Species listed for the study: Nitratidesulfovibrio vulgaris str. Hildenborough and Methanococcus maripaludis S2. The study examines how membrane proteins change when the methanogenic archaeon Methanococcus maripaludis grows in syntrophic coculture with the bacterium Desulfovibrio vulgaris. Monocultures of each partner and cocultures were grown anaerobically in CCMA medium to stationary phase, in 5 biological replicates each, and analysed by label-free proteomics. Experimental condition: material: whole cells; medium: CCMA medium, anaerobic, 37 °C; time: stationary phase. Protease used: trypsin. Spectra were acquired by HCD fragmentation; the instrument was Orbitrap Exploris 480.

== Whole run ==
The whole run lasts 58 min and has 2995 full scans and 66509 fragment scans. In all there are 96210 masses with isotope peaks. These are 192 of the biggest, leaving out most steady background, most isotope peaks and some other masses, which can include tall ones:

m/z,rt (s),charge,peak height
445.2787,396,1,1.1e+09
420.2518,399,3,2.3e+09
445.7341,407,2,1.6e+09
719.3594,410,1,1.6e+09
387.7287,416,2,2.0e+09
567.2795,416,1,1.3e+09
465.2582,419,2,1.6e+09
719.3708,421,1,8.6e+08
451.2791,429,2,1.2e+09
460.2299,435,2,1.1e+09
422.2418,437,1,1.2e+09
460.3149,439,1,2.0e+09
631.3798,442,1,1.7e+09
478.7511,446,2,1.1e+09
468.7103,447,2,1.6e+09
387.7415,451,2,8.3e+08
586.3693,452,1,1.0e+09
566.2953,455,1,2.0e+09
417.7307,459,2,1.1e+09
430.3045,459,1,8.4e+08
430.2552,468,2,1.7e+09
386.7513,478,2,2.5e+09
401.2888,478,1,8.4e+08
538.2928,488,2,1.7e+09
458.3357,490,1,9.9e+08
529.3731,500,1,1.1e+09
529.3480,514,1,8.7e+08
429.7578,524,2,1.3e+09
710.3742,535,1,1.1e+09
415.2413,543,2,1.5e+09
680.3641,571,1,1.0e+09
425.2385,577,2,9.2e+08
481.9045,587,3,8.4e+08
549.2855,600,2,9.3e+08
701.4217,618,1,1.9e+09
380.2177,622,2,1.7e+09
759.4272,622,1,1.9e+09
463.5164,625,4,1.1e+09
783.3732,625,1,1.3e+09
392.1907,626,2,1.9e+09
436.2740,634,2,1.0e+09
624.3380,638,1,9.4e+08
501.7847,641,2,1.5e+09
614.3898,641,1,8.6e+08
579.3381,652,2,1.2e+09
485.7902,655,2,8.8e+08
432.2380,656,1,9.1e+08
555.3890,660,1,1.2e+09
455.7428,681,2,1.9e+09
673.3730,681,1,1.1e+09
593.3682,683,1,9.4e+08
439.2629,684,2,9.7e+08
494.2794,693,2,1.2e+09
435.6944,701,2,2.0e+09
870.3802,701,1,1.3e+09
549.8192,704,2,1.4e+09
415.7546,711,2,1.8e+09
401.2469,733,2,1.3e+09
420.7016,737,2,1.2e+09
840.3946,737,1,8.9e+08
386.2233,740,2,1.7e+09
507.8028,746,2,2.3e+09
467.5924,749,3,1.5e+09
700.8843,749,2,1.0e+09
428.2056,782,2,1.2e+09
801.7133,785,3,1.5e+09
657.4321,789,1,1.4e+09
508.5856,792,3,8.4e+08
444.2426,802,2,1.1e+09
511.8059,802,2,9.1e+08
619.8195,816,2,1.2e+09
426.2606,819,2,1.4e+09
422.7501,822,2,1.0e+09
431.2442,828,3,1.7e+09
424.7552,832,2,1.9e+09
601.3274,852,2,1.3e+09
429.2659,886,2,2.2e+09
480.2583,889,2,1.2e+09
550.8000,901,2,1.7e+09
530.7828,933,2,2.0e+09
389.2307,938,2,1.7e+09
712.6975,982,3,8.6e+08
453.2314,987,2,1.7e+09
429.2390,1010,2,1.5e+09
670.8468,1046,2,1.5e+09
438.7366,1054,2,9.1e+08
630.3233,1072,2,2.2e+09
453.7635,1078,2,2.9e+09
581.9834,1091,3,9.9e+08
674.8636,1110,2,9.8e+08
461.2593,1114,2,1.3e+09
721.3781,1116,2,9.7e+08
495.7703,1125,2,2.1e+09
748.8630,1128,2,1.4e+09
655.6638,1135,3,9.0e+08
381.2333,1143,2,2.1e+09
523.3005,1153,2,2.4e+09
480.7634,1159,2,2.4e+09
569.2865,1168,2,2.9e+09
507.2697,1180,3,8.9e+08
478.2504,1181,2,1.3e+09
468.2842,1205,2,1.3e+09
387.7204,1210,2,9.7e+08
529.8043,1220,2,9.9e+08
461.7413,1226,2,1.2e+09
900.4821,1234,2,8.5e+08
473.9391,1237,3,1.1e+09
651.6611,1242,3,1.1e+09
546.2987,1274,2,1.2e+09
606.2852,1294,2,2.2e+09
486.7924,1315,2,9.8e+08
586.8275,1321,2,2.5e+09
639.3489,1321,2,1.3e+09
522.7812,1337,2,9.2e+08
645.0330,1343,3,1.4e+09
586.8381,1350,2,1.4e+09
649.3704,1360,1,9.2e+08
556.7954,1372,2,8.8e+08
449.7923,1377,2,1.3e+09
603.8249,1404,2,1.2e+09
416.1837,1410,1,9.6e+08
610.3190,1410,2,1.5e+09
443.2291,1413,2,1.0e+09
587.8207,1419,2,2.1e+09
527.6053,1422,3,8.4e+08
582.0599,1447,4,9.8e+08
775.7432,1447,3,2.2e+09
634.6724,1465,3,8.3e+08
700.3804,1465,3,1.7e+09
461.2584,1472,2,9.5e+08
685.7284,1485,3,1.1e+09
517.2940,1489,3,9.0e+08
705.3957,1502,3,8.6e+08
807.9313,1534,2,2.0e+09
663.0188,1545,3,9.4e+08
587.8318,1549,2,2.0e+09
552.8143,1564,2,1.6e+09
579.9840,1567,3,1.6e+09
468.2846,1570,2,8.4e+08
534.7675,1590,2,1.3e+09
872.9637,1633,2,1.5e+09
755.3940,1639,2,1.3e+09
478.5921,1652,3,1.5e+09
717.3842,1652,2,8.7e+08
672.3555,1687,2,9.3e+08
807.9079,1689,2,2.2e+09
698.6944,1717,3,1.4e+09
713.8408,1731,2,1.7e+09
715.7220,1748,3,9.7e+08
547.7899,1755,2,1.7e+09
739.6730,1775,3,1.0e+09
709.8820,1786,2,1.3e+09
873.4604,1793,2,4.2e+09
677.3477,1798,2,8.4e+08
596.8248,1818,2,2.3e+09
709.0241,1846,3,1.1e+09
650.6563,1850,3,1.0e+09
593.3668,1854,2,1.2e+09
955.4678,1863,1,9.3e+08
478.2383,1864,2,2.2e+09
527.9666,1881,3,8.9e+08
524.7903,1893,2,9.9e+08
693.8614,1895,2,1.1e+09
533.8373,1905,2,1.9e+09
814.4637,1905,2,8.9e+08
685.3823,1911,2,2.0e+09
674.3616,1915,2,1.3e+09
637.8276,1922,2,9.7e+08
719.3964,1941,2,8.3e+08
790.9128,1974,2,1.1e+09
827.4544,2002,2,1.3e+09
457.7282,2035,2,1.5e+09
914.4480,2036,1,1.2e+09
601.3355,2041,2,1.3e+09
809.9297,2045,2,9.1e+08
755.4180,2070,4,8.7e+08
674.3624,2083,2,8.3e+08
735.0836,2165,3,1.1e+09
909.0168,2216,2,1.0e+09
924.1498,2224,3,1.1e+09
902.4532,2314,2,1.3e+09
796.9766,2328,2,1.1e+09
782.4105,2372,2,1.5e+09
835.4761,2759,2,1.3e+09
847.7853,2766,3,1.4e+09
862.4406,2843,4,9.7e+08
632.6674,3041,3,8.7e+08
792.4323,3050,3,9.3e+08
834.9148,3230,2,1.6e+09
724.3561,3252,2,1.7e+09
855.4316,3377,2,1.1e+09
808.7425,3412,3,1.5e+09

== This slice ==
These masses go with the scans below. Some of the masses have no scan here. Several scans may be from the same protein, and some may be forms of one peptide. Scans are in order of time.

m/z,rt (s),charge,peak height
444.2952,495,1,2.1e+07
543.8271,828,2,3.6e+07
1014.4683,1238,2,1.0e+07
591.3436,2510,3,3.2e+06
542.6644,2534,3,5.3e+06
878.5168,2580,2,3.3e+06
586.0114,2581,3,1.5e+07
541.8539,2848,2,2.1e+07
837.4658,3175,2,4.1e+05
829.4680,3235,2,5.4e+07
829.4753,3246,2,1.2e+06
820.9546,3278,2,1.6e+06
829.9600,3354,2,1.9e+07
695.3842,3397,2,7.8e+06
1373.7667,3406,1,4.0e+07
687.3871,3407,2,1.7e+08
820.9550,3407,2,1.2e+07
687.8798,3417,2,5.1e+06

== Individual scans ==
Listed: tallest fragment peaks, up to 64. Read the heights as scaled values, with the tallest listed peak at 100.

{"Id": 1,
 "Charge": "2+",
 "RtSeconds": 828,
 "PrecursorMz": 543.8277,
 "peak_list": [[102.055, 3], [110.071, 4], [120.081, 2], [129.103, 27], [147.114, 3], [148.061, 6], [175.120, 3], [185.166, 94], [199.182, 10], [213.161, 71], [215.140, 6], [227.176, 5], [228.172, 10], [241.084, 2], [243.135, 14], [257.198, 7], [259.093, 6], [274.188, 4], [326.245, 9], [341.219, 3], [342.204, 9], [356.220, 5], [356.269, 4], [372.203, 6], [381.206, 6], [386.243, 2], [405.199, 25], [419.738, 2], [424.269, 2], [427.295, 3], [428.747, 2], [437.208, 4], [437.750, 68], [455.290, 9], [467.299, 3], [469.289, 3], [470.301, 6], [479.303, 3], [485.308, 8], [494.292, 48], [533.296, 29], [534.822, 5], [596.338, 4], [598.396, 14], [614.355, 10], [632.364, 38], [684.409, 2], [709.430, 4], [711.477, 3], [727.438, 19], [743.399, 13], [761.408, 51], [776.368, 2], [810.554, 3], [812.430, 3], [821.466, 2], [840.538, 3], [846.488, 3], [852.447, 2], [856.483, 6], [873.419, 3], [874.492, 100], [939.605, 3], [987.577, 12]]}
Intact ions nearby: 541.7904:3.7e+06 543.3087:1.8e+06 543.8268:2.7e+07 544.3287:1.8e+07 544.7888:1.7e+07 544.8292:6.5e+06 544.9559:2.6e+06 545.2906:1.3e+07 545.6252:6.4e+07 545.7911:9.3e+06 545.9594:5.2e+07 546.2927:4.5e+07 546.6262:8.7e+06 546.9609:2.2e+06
Ions assigned: 148.061 y1, 405.199 y3, 533.296 y4, 632.364 y5, 761.408 y6, 381.206 y6²⁺, 874.492 y7, 437.750 y7²⁺, 987.577 y8, 494.292 y8²⁺, 213.161 b2, 326.245 b3, 455.290 b4, 810.554 b7, 470.301 b8²⁺, 259.093 y2-H2O, 614.355 y5-H2O, 743.399 y6-H2O, 372.203 y6-H2O²⁺, 856.483 y7-H2O, 428.747 y7-H2O²⁺, 185.166 a2, 427.295 a4, 534.822 prec-H2O²⁺, 199.182 internal LL-CO, 215.140 internal LE-CO, 227.176 internal LL, 228.172 internal VK, 243.135 internal LE, 257.198 internal KK, 342.204 internal LEV, 356.220 internal LLE, 356.269 internal VKK, 386.243 internal KKE, 485.308 internal EVKK, 102.055 E immonium
Shortlist:
- VLLEVKKEE: 99%
From: F420-non-reducing hydrogenase vhu subunit U (vhuU, P0C1V5, Methanococcus maripaludis)

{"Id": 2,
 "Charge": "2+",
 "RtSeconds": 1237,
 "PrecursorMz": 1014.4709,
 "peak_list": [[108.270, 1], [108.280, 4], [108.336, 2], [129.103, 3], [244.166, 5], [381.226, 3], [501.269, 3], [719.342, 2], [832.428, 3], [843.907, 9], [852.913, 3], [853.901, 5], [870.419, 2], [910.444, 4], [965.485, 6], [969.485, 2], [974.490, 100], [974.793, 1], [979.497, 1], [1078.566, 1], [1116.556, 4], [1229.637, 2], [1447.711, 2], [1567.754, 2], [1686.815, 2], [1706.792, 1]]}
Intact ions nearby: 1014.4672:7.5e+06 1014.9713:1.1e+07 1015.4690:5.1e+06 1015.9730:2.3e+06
Ions assigned: no ion series assigned
Shortlist: unidentified

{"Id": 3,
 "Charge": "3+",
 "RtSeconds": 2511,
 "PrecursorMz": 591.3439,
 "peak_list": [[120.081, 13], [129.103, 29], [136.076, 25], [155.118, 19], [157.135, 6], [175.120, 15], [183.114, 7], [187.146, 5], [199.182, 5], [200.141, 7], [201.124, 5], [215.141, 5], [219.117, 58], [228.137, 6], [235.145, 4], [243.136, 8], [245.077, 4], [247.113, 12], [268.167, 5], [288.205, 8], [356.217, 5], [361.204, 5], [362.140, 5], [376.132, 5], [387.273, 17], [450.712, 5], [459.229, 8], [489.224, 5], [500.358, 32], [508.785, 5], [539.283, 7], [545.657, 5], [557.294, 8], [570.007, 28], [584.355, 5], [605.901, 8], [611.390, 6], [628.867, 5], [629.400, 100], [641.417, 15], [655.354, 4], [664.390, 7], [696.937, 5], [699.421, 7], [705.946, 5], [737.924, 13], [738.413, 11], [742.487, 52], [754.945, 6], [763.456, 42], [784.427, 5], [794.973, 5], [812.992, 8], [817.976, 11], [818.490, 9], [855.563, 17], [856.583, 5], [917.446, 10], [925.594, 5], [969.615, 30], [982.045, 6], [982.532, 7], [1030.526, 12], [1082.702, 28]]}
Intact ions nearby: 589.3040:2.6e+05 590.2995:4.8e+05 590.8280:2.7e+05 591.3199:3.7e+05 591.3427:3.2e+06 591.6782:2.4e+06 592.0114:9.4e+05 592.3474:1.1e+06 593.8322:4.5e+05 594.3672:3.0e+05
Ions assigned: 175.120 y1, 288.205 y2, 387.273 y3, 500.358 y4, 629.400 y5, 742.487 y6, 855.563 y7, 969.615 y8, 1082.702 y9, 605.901 y10²⁺, 641.417 y11²⁺, 705.946 y12²⁺, 763.456 y13²⁺, 812.992 y14²⁺, 247.113 b2, 362.140 b3, 917.446 b8, 459.229 b8²⁺, 1030.526 b9, 611.390 y5-H2O, 696.937 y12-H2O²⁺, 754.945 y13-NH3²⁺, 183.114 b2-CH4SO, 450.712 b8-NH3²⁺, 219.117 a2, 570.007 prec-CH4SO³⁺, 200.141 internal AK, 215.141 internal IE-CO, 228.137 internal LN, 243.136 internal IE, 245.077 internal DE
Shortlist:
- M[+15.9949]VDEAKLNLIEIVLR: 99%
From: F420-non-reducing hydrogenase vhu subunit U (vhuU, P0C1V5, Methanococcus maripaludis)

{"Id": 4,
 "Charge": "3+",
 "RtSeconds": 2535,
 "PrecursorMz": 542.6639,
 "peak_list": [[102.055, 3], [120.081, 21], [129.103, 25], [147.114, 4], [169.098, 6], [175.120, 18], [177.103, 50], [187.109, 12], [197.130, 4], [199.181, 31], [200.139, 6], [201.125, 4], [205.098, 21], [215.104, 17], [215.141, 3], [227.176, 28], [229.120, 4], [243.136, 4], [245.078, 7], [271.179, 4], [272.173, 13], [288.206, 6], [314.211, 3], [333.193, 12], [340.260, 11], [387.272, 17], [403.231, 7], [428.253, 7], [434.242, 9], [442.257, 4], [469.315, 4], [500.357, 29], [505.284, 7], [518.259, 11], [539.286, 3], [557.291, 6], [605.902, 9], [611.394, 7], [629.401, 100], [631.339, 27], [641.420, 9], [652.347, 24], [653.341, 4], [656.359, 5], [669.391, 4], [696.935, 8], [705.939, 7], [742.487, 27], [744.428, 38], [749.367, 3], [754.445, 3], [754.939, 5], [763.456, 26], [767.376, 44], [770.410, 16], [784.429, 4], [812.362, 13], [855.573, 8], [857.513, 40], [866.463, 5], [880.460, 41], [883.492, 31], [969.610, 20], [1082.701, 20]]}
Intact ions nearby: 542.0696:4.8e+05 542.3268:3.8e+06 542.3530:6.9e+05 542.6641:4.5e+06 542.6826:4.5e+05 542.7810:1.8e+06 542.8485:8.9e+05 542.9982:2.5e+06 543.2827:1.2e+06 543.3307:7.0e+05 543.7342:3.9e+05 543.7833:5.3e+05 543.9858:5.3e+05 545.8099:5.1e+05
Ions assigned: 175.120 y1, 288.206 y2, 387.272 y3, 500.357 y4, 629.401 y5, 742.487 y6, 855.573 y7, 969.610 y8, 1082.701 y9, 605.902 y10²⁺, 641.420 y11²⁺, 705.939 y12²⁺, 763.456 y13²⁺, 215.104 b2, 656.359 b6, 770.410 b7, 883.492 b8, 669.391 b12²⁺, 271.179 y2-NH3, 611.394 y5-H2O, 696.935 y12-H2O²⁺, 754.445 y13-H2O²⁺, 754.939 y13-NH3²⁺, 866.463 b8-NH3, 187.109 a2, 199.181 internal LI-CO, 200.139 internal AK, 215.141 internal IE-CO, 227.176 internal LI, 243.136 internal IE, 245.078 internal DE, 469.315 internal KLNL, 102.055 E immonium
Shortlist:
- VDEAKLNLIEIVLR picked at isotope +1: 99%
From: F420-non-reducing hydrogenase vhu subunit U (vhuU, P0C1V5, Methanococcus maripaludis)

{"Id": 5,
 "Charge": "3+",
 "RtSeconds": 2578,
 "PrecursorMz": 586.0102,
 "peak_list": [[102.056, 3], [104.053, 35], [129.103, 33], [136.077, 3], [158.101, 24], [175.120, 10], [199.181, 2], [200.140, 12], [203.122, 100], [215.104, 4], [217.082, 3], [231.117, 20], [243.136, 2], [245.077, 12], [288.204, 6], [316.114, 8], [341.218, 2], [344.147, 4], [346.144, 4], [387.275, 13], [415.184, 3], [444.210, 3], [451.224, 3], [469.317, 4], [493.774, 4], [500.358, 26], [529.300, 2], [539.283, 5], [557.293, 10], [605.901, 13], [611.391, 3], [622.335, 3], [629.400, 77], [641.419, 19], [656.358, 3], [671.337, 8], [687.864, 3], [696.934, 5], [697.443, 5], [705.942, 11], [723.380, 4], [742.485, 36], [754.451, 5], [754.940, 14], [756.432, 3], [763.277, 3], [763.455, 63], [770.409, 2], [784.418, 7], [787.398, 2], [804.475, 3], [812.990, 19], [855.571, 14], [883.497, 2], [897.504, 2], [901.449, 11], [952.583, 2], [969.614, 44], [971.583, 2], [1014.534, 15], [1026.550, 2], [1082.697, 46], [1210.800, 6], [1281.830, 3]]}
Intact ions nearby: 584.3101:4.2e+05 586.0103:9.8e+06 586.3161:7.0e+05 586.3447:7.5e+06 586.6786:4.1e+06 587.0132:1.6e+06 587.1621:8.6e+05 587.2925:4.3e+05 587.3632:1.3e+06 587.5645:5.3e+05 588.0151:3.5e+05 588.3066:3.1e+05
Relative to scan 3, the neutral mass is about 16.00 Da lighter. Recurring here: that scan's y7, y8, y9, y10²⁺, y11²⁺, y12²⁺, y13²⁺ and y14²⁺. Shifted by that mass, divided by the ion's charge: scan 3's b2 to 231.117, b3 to 346.144, b8 to 901.449, b8²⁺ to 451.224, b9 to 1014.534.
Ions assigned: 175.120 y1, 288.204 y2, 387.275 y3, 500.358 y4, 629.400 y5, 742.485 y6, 855.571 y7, 969.614 y8, 1082.697 y9, 1210.800 y10, 605.901 y10²⁺, 1281.830 y11, 641.419 y11²⁺, 705.942 y12²⁺, 763.455 y13²⁺, 812.990 y14²⁺, 231.117 b2, 346.144 b3, 787.398 b7, 901.449 b8, 451.224 b8²⁺, 1014.534 b9, 611.391 y5-H2O, 952.583 y8-NH3, 696.934 y12-H2O²⁺, 754.451 y13-H2O²⁺, 754.940 y13-NH3²⁺, 804.475 y14-NH3²⁺, 203.122 a2, 200.140 internal AK, 215.104 internal VD, 217.082 internal DE-CO, 243.136 internal IE, 245.077 internal DE, 316.114 internal DEA, 341.218 internal LNL, 344.147 internal VDE, 415.184 internal VDEA, 444.210 internal DEAK, 469.317 internal KLNL, 102.056 E immonium, 104.053 M immonium
Shortlist:
- MVDEAKLNLIEIVLR: 99%
From: F420-non-reducing hydrogenase vhu subunit U (vhuU, P0C1V5, Methanococcus maripaludis)

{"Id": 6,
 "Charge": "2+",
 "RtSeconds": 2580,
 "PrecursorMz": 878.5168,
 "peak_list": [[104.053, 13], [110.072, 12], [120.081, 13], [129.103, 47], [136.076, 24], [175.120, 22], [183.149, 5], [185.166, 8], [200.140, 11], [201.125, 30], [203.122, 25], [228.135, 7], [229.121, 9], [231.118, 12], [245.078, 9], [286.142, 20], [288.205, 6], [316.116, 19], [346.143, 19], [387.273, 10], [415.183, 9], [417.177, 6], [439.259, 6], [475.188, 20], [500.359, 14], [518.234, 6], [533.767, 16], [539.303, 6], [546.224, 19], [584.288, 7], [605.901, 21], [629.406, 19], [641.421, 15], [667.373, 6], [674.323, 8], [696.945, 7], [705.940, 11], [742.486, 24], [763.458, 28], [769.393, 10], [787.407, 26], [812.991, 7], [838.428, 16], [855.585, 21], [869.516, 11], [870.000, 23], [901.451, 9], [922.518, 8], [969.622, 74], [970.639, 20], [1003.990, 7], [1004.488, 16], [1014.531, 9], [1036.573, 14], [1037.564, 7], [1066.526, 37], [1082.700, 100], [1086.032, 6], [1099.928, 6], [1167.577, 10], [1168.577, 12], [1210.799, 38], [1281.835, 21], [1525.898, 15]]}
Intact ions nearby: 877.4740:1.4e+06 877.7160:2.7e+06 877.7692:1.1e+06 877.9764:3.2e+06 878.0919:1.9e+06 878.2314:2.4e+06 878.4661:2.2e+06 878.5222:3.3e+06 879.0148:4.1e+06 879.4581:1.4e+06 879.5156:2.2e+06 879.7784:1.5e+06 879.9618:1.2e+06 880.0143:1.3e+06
The same neutral mass as scan 5, at another charge and at about the same time. The peaks in common include that scan's y9, y10, y10²⁺, y11, y11²⁺, y12²⁺, y13²⁺ and y14²⁺.
Ions assigned: 175.120 y1, 288.205 y2, 387.273 y3, 500.359 y4, 629.406 y5, 742.486 y6, 969.622 y8, 1082.700 y9, 1210.799 y10, 605.901 y10²⁺, 1281.835 y11, 641.421 y11²⁺, 705.940 y12²⁺, 1525.898 y13, 763.458 y13²⁺, 812.991 y14²⁺, 231.118 b2, 346.143 b3, 475.188 b4, 546.224 b5, 674.323 b6, 787.407 b7, 901.451 b8, 1014.531 b9, 696.945 y12-H2O²⁺, 769.393 b7-H2O, 203.122 a2, 518.234 a5, 869.516 prec-H2O²⁺, 870.000 prec-NH3²⁺, 200.140 internal AK, 228.135 internal LN, 245.078 internal DE, 316.116 internal DEA, 415.183 internal VDEA, 104.053 M immonium
Shortlist:
- MVDEAKLNLIEIVLR: 90%
From: F420-non-reducing hydrogenase vhu subunit U (vhuU, P0C1V5, Methanococcus maripaludis)
Likely co-fragmented peptide: DIGMLELAEKAGIKYPLIDVAVTPMGNGAGHAVR (4+), giving 229.121 b2, 286.142 b3, 667.373 y7, 838.428 y9, 1066.526 y11, 1167.577 y12

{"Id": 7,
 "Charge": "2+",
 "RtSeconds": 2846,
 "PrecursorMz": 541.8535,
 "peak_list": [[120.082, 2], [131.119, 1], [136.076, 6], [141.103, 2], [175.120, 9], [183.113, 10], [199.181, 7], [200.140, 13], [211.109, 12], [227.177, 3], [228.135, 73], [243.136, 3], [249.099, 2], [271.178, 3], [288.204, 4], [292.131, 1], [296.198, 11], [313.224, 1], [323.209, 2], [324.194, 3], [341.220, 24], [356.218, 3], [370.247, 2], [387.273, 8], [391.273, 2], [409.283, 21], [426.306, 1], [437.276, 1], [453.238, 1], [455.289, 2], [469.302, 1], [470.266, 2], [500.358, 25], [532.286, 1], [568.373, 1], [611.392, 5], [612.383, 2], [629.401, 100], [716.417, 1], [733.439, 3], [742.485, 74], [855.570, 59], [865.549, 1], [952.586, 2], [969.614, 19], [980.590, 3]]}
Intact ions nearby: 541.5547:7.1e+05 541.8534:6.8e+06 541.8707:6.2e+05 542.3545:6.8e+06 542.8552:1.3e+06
Relative to scan 5, the neutral mass is about 673.32 Da lighter. Shared peaks include scan 5's y1, y2, y3, y4, y5, y6, y7 and y8. Shifted by that mass: that scan's b8 to 228.135 (b2 here), b9 to 341.220 (b3 here).
Ions assigned: 175.120 y1, 288.204 y2, 387.273 y3, 500.358 y4, 629.401 y5, 742.485 y6, 855.570 y7, 969.614 y8, 228.135 b2, 341.220 b3, 271.178 y2-NH3, 370.247 y3-NH3, 611.392 y5-H2O, 952.586 y8-NH3, 211.109 b2-NH3, 323.209 b3-H2O, 324.194 b3-NH3, 437.276 b4-NH3, 200.140 a2, 313.224 a3, 199.181 internal LI-CO, 227.177 internal LI, 243.136 internal IE, 356.218 internal LIE, 455.289 internal IEIV, 469.302 internal LIEI, 470.266 internal NLIE
Shortlist:
- LNLIEIVLR: 99%
From: F420-non-reducing hydrogenase vhu subunit U (vhuU, P0C1V5, Methanococcus maripaludis)

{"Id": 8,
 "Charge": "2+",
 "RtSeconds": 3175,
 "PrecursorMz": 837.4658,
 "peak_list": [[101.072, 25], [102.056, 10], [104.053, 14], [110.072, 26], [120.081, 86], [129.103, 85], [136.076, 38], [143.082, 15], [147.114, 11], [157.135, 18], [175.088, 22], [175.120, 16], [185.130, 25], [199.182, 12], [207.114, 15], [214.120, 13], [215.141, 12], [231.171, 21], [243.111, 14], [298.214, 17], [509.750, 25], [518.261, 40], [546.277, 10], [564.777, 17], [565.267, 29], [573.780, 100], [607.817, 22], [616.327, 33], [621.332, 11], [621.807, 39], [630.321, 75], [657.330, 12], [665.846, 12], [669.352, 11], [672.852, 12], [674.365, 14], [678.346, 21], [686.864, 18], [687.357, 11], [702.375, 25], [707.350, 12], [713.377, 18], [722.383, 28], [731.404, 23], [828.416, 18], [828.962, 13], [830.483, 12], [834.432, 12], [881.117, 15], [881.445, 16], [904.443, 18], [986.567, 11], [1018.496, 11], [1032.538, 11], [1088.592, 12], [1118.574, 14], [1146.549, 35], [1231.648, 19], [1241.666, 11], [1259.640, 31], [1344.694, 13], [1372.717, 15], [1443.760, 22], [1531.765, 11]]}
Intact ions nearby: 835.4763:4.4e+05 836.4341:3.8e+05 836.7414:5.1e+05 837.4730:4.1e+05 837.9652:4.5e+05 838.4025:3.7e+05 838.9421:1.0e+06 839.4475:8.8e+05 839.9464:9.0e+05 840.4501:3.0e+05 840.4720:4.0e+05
Ions assigned: 231.171 y2, 546.277 b4, 702.375 b6, 904.443 b7, 1018.496 b8, 509.750 b8²⁺, 1146.549 b9, 573.780 b9²⁺, 1259.640 b10, 630.321 b10²⁺, 1372.717 b11, 686.864 b11²⁺, 1443.760 b12, 722.383 b12²⁺, 564.777 b9-H2O²⁺, 565.267 b9-NH3²⁺, 621.807 b10-NH3²⁺, 678.346 b11-NH3²⁺, 713.377 b12-H2O²⁺, 101.072 a1, 1231.648 a10, 828.962 prec-NH3²⁺, 157.135 internal LA-CO, 185.130 internal LA, 243.111 internal NQ, 298.214 internal LLA, 120.081 F immonium
Shortlist:
- QRFNGVW[+15.9949]NQLLALV: 90%
From: Iron-sulfur cluster-binding/ATPase domain protein (DVU_2103, Q72A94, Nitratidesulfovibrio vulgaris)

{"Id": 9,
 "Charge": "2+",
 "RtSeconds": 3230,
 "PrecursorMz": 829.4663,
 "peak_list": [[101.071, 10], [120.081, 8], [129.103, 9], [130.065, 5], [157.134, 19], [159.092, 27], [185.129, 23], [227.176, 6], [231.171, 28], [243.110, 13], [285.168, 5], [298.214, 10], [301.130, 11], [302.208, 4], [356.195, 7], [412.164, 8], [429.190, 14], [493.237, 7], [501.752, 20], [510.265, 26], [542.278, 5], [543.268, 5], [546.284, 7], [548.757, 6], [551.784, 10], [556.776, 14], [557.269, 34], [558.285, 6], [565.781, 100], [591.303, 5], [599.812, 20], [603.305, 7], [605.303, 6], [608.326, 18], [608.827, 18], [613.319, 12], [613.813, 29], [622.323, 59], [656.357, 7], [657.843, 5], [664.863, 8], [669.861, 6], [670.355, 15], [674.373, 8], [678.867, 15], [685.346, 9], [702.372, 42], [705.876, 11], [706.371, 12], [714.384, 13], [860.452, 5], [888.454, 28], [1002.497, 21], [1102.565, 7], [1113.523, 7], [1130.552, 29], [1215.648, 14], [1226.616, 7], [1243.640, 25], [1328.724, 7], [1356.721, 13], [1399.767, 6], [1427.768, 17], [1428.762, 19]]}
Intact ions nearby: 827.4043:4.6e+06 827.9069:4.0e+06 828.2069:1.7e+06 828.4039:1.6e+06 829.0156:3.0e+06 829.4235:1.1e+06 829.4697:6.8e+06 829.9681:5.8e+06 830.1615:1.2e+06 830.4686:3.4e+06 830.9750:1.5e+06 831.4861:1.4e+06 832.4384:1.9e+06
Relative to scan 8, this peptide measures about 16.00 Da lighter. Shared peaks include that scan's b4, b6 and y2. Shifted by that mass, divided by the ion's charge: scan 8's b7 to 888.454, b8 to 1002.497, b8²⁺ to 501.752, b9 to 1130.552, b9²⁺ to 565.781.
Ions assigned: 231.171 y2, 302.208 y3, 285.168 b2, 546.284 b4, 603.305 b5, 702.372 b6, 888.454 b7, 1002.497 b8, 501.752 b8²⁺, 1130.552 b9, 565.781 b9²⁺, 1243.640 b10, 622.323 b10²⁺, 1356.721 b11, 678.867 b11²⁺, 1427.768 b12, 714.384 b12²⁺, 685.346 b6-NH3, 493.237 b8-NH3²⁺, 1113.523 b9-NH3, 556.776 b9-H2O²⁺, 557.269 b9-NH3²⁺, 1226.616 b10-NH3, 613.319 b10-H2O²⁺, 613.813 b10-NH3²⁺, 669.861 b11-H2O²⁺, 670.355 b11-NH3²⁺, 705.876 b12-NH3²⁺, 101.071 a1, 674.373 a6, 860.452 a7, 1102.565 a9, 1215.648 a10, 1328.724 a11, 1399.767 a12, 157.134 internal LA-CO, 185.129 internal LA, 227.176 internal LL, 243.110 internal NQ, 298.214 internal LLA, 301.130 internal WN, 356.195 internal NQL, 429.190 internal WNQ, 542.278 internal WNQL, 120.081 F immonium, 159.092 W immonium, 706.371 b12-NH3²⁺+i, 1428.762 b12+i
Shortlist:
- QRFNGVWNQLLALV: 99%
From: Iron-sulfur cluster-binding/ATPase domain protein (DVU_2103, Q72A94, Nitratidesulfovibrio vulgaris)

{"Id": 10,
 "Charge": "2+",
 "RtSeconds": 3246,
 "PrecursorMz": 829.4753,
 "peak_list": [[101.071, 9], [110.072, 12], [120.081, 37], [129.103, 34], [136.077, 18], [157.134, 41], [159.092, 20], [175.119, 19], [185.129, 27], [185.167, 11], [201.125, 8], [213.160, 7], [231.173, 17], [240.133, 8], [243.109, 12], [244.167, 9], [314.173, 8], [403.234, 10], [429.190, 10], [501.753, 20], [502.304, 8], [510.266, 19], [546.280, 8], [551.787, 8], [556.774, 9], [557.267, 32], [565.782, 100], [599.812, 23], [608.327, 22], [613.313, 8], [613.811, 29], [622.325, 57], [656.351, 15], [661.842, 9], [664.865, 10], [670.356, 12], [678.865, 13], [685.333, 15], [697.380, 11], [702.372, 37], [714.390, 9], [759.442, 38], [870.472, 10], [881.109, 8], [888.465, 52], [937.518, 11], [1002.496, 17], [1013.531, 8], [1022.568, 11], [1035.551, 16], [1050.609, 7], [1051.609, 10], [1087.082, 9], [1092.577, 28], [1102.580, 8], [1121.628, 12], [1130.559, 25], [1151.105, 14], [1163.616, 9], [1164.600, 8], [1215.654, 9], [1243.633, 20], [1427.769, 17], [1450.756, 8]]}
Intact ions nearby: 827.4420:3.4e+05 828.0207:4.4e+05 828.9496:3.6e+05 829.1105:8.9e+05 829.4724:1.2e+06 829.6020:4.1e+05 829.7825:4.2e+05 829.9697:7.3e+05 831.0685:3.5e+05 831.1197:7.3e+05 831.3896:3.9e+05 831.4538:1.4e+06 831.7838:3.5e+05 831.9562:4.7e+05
The same precursor as scan 9 and at about the same time. The peaks in common include that scan's b9, b9²⁺, b10, b10²⁺, b11²⁺, b12, b12²⁺ and y2.
Ions assigned: 231.173 y2, 546.280 b4, 702.372 b6, 888.465 b7, 1002.496 b8, 501.753 b8²⁺, 1130.559 b9, 565.782 b9²⁺, 1243.633 b10, 622.325 b10²⁺, 678.865 b11²⁺, 1427.769 b12, 714.390 b12²⁺, 213.160 y2-H2O, 556.774 b9-H2O²⁺, 557.267 b9-NH3²⁺, 613.313 b10-H2O²⁺, 613.811 b10-NH3²⁺, 670.356 b11-NH3²⁺, 101.071 a1, 1215.654 a10, 243.109 internal NQ, 429.190 internal WNQ, 120.081 F immonium, 159.092 W immonium
Shortlist:
- QRFNGVWNQLLALV: 90%
From: Iron-sulfur cluster-binding/ATPase domain protein (DVU_2103, Q72A94, Nitratidesulfovibrio vulgaris)
Likely co-fragmented peptide: AIEEPLRQIASNAGFEGSIVVER (3+), giving 175.119 y1, 185.129 b2, 314.173 b3, 403.234 y3, 502.304 y4, 759.442 y7, 937.518 b8, 1035.551 y9, 1050.609 b9, 1092.577 y10, 1163.616 y11

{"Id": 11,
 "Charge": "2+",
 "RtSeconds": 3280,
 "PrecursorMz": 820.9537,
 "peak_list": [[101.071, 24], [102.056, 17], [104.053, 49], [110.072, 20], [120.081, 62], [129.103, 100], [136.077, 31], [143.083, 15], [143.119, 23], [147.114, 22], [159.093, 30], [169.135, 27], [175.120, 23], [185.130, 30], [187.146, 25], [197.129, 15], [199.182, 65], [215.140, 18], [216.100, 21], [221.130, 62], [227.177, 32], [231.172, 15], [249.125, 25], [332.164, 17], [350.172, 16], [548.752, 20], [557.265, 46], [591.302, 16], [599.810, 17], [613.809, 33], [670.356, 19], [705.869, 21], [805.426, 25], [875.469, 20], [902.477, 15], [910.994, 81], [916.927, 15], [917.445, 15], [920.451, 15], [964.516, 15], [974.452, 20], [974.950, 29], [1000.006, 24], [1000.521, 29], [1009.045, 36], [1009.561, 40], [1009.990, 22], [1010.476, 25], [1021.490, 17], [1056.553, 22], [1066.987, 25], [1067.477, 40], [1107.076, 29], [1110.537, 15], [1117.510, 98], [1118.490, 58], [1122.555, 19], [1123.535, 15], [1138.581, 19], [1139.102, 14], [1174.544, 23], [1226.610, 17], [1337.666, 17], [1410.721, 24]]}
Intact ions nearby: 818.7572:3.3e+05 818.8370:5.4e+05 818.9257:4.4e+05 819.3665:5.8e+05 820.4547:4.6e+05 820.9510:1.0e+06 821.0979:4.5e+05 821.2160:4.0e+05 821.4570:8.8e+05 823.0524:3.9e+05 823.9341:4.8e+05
Compared with scan 9, the neutral mass is about 17.03 Da lighter. Recurring here: that scan's y2. Shifted by that mass, divided by the ion's charge: that scan's b9²⁺ to 557.265, b10 to 1226.610, b10²⁺ to 613.809, b11²⁺ to 670.356, b12 to 1410.721.
Ions assigned: 231.172 y2, 557.265 b9²⁺, 1226.610 b10, 613.809 b10²⁺, 670.356 b11²⁺, 1410.721 b12, 705.869 b12²⁺, 548.752 b9-NH3²⁺, 101.071 Q immonium, 120.081 F immonium, 159.093 W immonium
Shortlist:
- [-17.0265]-QRFNGVWNQLLALV: 90%
From: Iron-sulfur cluster-binding/ATPase domain protein (DVU_2103, Q72A94, Nitratidesulfovibrio vulgaris)

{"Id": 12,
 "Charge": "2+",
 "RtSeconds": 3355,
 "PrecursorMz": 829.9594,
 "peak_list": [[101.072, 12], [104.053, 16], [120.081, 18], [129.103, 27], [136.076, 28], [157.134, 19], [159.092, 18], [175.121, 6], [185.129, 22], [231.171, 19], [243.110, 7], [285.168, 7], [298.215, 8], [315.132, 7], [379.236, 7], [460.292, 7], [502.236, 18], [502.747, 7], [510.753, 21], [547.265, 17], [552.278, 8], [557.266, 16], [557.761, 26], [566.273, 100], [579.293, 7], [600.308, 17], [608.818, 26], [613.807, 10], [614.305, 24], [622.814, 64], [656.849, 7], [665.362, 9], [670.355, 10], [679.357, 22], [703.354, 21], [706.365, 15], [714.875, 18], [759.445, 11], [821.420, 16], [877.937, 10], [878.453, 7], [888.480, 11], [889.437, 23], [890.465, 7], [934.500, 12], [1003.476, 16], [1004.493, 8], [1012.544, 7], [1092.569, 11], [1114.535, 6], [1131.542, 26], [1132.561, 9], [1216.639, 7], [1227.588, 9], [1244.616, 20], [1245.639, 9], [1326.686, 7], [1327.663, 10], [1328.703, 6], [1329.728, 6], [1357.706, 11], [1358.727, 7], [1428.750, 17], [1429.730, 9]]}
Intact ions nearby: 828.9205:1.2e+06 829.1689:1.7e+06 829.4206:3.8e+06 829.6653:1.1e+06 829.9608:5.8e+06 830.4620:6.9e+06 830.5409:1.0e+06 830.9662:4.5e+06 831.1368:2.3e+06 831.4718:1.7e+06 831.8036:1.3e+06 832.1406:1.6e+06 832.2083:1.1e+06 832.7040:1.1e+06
Compared with scan 10, this peptide measures about 0.97 Da heavier. Recurring here: that scan's y2. Moved by the same mass, divided by the ion's charge: that scan's b6 to 703.354, b7 to 889.437, b8 to 1003.476, b9 to 1131.542, b9²⁺ to 566.273.
Ions assigned: 231.171 y2, 285.168 b2, 547.265 b4, 703.354 b6, 889.437 b7, 1003.476 b8, 1131.542 b9, 566.273 b9²⁺, 1244.616 b10, 622.814 b10²⁺, 1357.706 b11, 679.357 b11²⁺, 1428.750 b12, 714.875 b12²⁺, 557.266 b9-H2O²⁺, 557.761 b9-NH3²⁺, 1227.588 b10-NH3, 613.807 b10-H2O²⁺, 614.305 b10-NH3²⁺, 670.355 b11-H2O²⁺, 706.365 b12-NH3²⁺, 101.072 a1, 157.134 internal LA-CO, 185.129 internal LA, 243.110 internal NQ, 298.215 internal LLA, 120.081 F immonium, 159.092 W immonium
Shortlist:
- QRFN[+0.9840]GVWNQLLALV: 95%
From: Iron-sulfur cluster-binding/ATPase domain protein (DVU_2103, Q72A94, Nitratidesulfovibrio vulgaris)

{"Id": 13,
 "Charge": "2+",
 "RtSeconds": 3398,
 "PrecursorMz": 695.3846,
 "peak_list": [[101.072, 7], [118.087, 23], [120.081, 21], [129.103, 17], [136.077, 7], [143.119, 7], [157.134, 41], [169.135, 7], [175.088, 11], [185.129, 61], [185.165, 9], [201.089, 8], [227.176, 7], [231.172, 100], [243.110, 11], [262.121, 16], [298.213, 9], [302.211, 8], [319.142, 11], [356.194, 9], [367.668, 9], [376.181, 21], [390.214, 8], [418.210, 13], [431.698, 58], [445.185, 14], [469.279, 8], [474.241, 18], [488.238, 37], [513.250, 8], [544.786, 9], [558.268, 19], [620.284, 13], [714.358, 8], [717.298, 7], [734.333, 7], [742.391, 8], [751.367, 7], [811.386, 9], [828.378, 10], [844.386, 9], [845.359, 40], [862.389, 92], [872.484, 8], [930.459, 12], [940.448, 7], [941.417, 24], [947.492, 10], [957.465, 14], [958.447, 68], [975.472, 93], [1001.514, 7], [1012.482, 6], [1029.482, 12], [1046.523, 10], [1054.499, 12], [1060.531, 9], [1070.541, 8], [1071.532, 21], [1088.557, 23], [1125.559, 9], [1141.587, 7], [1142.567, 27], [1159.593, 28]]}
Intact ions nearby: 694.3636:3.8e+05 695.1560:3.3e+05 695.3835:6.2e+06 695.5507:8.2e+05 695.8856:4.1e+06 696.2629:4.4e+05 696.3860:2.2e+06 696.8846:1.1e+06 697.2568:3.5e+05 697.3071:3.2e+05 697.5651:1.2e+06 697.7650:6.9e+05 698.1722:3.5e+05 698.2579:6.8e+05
Against scan 8, this peptide measures about 284.16 Da lighter. Shared peaks include scan 8's y2. Shifted by that mass: that scan's b4 to 262.121 (b2 here), b6 to 418.210 (b4 here), b7 to 620.284 (b5 here), b8 to 734.333 (b6 here), b9 to 862.389 (b7 here).
Ions assigned: 118.087 y1, 231.172 y2, 302.211 y3, 262.121 b2, 319.142 b3, 418.210 b4, 620.284 b5, 734.333 b6, 862.389 b7, 975.472 b8, 1088.557 b9, 1159.593 b10, 717.298 b6-NH3, 844.386 b7-H2O, 845.359 b7-NH3, 957.465 b8-H2O, 958.447 b8-NH3, 1070.541 b9-H2O, 1071.532 b9-NH3, 1141.587 b10-H2O, 1142.567 b10-NH3, 390.214 a4, 157.134 internal LA-CO, 185.129 internal LA, 227.176 internal LL, 243.110 internal NQ, 298.213 internal LLA, 356.194 internal NQL, 445.185 internal W[+15.9949]NQ, 469.279 internal NQLL, 558.268 internal W[+15.9949]NQL, 101.072 Q immonium, 120.081 F immonium
Shortlist:
- FNGVW[+15.9949]NQLLALV: 90%
From: Iron-sulfur cluster-binding/ATPase domain protein (DVU_2103, Q72A94, Nitratidesulfovibrio vulgaris)

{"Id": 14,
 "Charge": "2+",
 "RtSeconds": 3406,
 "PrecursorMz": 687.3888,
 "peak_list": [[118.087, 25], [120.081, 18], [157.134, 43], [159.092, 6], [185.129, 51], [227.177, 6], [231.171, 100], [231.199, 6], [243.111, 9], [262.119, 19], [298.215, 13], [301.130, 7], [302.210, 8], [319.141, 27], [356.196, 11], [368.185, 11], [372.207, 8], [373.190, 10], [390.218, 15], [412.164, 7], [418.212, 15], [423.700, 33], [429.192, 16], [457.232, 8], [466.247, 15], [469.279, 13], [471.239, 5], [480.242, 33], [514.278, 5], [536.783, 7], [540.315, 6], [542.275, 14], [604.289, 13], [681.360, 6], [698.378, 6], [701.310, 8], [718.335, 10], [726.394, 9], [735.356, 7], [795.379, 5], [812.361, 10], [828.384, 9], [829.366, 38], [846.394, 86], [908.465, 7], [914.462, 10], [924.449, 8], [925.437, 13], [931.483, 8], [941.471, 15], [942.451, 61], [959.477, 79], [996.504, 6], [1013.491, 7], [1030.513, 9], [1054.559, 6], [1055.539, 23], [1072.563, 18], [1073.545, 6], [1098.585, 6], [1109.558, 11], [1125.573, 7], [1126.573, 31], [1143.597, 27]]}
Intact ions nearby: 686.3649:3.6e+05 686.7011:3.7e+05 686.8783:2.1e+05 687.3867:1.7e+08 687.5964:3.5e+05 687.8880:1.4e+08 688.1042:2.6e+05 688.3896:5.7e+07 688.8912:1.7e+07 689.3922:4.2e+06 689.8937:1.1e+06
Relative to scan 13, the neutral mass is about 15.99 Da lighter. The peaks in common include scan 13's b2, b3, b4, y1, y2 and y3. Shifted by that mass: that scan's b5 to 604.289, b6 to 718.335, b7 to 846.394, b8 to 959.477, b9 to 1072.563.
Ions assigned: 118.087 y1, 231.171 y2, 302.210 y3, 262.119 b2, 319.141 b3, 418.212 b4, 604.289 b5, 718.335 b6, 846.394 b7, 959.477 b8, 1072.563 b9, 1143.597 b10, 301.130 b3-H2O, 701.310 b6-NH3, 828.384 b7-H2O, 829.366 b7-NH3, 941.471 b8-H2O, 942.451 b8-NH3, 1054.559 b9-H2O, 1055.539 b9-NH3, 1126.573 b10-NH3, 390.218 a4, 931.483 a8, 157.134 internal LA-CO, 185.129 internal LA, 227.177 internal LL, 243.111 internal NQ, 298.215 internal LLA, 356.196 internal NQL, 429.192 internal WNQ, 469.279 internal NQLL, 542.275 internal WNQL, 120.081 F immonium, 159.092 W immonium
Shortlist:
- FNGVWNQLLALV: 99%
From: Iron-sulfur cluster-binding/ATPase domain protein (DVU_2103, Q72A94, Nitratidesulfovibrio vulgaris)

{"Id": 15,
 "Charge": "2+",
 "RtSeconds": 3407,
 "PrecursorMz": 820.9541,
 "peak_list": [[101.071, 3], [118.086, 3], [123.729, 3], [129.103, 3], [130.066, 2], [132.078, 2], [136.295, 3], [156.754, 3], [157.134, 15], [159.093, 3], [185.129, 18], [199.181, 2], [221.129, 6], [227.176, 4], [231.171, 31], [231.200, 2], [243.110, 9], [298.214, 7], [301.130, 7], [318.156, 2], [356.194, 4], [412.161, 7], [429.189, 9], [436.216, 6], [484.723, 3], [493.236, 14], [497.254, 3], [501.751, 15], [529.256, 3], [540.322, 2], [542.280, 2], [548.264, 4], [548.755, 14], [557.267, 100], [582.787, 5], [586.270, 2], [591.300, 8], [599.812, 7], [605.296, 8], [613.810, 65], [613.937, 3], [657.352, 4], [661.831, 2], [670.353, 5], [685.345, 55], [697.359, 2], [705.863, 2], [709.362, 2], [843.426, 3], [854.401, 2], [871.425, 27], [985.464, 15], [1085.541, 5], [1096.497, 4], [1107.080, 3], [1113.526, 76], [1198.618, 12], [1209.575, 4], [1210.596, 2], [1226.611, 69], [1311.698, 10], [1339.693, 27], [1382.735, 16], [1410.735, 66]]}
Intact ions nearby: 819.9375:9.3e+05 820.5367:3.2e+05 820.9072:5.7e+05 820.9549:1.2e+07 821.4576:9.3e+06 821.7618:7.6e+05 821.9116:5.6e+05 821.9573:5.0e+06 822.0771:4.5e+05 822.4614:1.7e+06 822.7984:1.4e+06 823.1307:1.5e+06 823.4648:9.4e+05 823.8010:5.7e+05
Same precursor as scan 11, but 2 min later. The peaks in common include scan 11's b9²⁺, b10, b10²⁺, b11²⁺, b12, b12²⁺ and y2.
Ions assigned: 118.086 y1, 231.171 y2, 529.256 b4, 586.270 b5, 685.345 b6, 871.425 b7, 436.216 b7²⁺, 985.464 b8, 493.236 b8²⁺, 1113.526 b9, 557.267 b9²⁺, 1226.611 b10, 613.810 b10²⁺, 1339.693 b11, 670.353 b11²⁺, 1410.735 b12, 705.863 b12²⁺, 854.401 b7-NH3, 484.723 b8-NH3²⁺, 1096.497 b9-NH3, 548.264 b9-H2O²⁺, 548.755 b9-NH3²⁺, 1209.575 b10-NH3, 605.296 b10-NH3²⁺, 661.831 b11-NH3²⁺, 697.359 b12-NH3²⁺, 657.352 a6, 843.426 a7, 1198.618 a10, 1311.698 a11, 1382.735 a12, 157.134 internal LA-CO, 185.129 internal LA, 199.181 internal LL-CO, 227.176 internal LL, 243.110 internal NQ, 298.214 internal LLA, 301.130 internal WN, 356.194 internal NQL, 429.189 internal WNQ, 101.071 Q immonium, 159.093 W immonium
Shortlist:
- [-17.0265]-QRFNGVWNQLLALV: 99%
From: Iron-sulfur cluster-binding/ATPase domain protein (DVU_2103, Q72A94, Nitratidesulfovibrio vulgaris)

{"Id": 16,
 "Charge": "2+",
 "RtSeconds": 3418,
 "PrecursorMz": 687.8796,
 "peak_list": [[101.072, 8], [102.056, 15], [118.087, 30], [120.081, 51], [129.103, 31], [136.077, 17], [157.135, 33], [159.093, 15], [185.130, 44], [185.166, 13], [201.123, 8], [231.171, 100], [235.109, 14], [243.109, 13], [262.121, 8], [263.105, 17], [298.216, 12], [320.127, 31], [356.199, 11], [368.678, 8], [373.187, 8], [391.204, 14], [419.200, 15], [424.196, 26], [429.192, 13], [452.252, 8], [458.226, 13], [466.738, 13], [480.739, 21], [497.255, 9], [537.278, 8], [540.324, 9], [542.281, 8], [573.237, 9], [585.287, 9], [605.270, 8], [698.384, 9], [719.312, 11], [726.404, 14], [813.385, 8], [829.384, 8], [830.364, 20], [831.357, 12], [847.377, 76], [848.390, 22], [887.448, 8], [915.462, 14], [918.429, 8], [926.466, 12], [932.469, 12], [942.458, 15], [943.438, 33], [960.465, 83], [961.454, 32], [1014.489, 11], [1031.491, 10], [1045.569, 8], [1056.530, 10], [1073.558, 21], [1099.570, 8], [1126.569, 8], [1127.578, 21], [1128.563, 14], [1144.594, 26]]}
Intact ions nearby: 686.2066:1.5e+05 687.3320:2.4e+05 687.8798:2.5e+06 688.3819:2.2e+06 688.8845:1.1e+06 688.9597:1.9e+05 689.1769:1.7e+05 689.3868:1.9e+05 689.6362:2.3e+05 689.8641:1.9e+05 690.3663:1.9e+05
Relative to scan 14, the neutral mass is about 0.98 Da heavier. The peaks in common include scan 14's y1 and y2. Moved by the same mass: that scan's b2 to 263.105, b3 to 320.127, b4 to 419.200, b5 to 605.270, b6 to 719.312.
Ions assigned: 118.087 y1, 231.171 y2, 263.105 b2, 320.127 b3, 419.200 b4, 605.270 b5, 719.312 b6, 847.377 b7, 960.465 b8, 1073.558 b9, 1144.594 b10, 829.384 b7-H2O, 830.364 b7-NH3, 942.458 b8-H2O, 943.438 b8-NH3, 1056.530 b9-NH3, 1126.569 b10-H2O, 1127.578 b10-NH3, 235.109 a2, 391.204 a4, 932.469 a8, 157.135 internal LA-CO, 185.130 internal LA, 243.109 internal NQ, 298.216 internal LLA, 429.192 internal WNQ, 101.072 Q immonium, 120.081 F immonium, 159.093 W immonium
Shortlist:
- FN[+0.9840]GVWNQLLALV: 95%
From: Iron-sulfur cluster-binding/ATPase domain protein (DVU_2103, Q72A94, Nitratidesulfovibrio vulgaris)

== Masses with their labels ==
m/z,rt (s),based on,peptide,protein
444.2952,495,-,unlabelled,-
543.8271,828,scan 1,VLLEVKKEE,vhuU
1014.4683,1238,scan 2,unlabelled,-
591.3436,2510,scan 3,M[+15.9949]VDEAKLNLIEIVLR,vhuU
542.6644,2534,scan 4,VDEAKLNLIEIVLR picked at isotope +1,vhuU
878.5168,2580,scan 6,MVDEAKLNLIEIVLR,vhuU
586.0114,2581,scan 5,MVDEAKLNLIEIVLR,vhuU
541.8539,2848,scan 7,LNLIEIVLR,vhuU
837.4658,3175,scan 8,QRFNGVW[+15.9949]NQLLALV,Iron-sulfur cluster-binding/ATPase domain protein (Q72A94)
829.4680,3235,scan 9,QRFNGVWNQLLALV,Iron-sulfur cluster-binding/ATPase domain protein (Q72A94)
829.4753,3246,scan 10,QRFNGVWNQLLALV,Iron-sulfur cluster-binding/ATPase domain protein (Q72A94)
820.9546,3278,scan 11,[-17.0265]-QRFNGVWNQLLALV,Iron-sulfur cluster-binding/ATPase domain protein (Q72A94)
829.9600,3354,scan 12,QRFN[+0.9840]GVWNQLLALV,Iron-sulfur cluster-binding/ATPase domain protein (Q72A94)
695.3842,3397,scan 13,FNGVW[+15.9949]NQLLALV,Iron-sulfur cluster-binding/ATPase domain protein (Q72A94)
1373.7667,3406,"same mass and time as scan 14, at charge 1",FNGVWNQLLALV,Iron-sulfur cluster-binding/ATPase domain protein (Q72A94)
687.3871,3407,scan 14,FNGVWNQLLALV,Iron-sulfur cluster-binding/ATPase domain protein (Q72A94)
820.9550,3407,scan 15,[-17.0265]-QRFNGVWNQLLALV,Iron-sulfur cluster-binding/ATPase domain protein (Q72A94)
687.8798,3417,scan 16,FN[+0.9840]GVWNQLLALV,Iron-sulfur cluster-binding/ATPase domain protein (Q72A94)

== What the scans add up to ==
- Scans 1, 3, 4, 5, 6 and 7: 4 peptides of F420-non-reducing hydrogenase vhu subunit U (vhuU, P0C1V5, Methanococcus maripaludis). These scans cover residues 1-15 and 36-44 of its 44 residues.
- Scans 8, 9, 10, 11, 12, 13, 14, 15 and 16: 2 peptides of Iron-sulfur cluster-binding/ATPase domain protein (DVU_2103, Q72A94, Nitratidesulfovibrio vulgaris). These scans cover residues 274-287 of its 287 residues.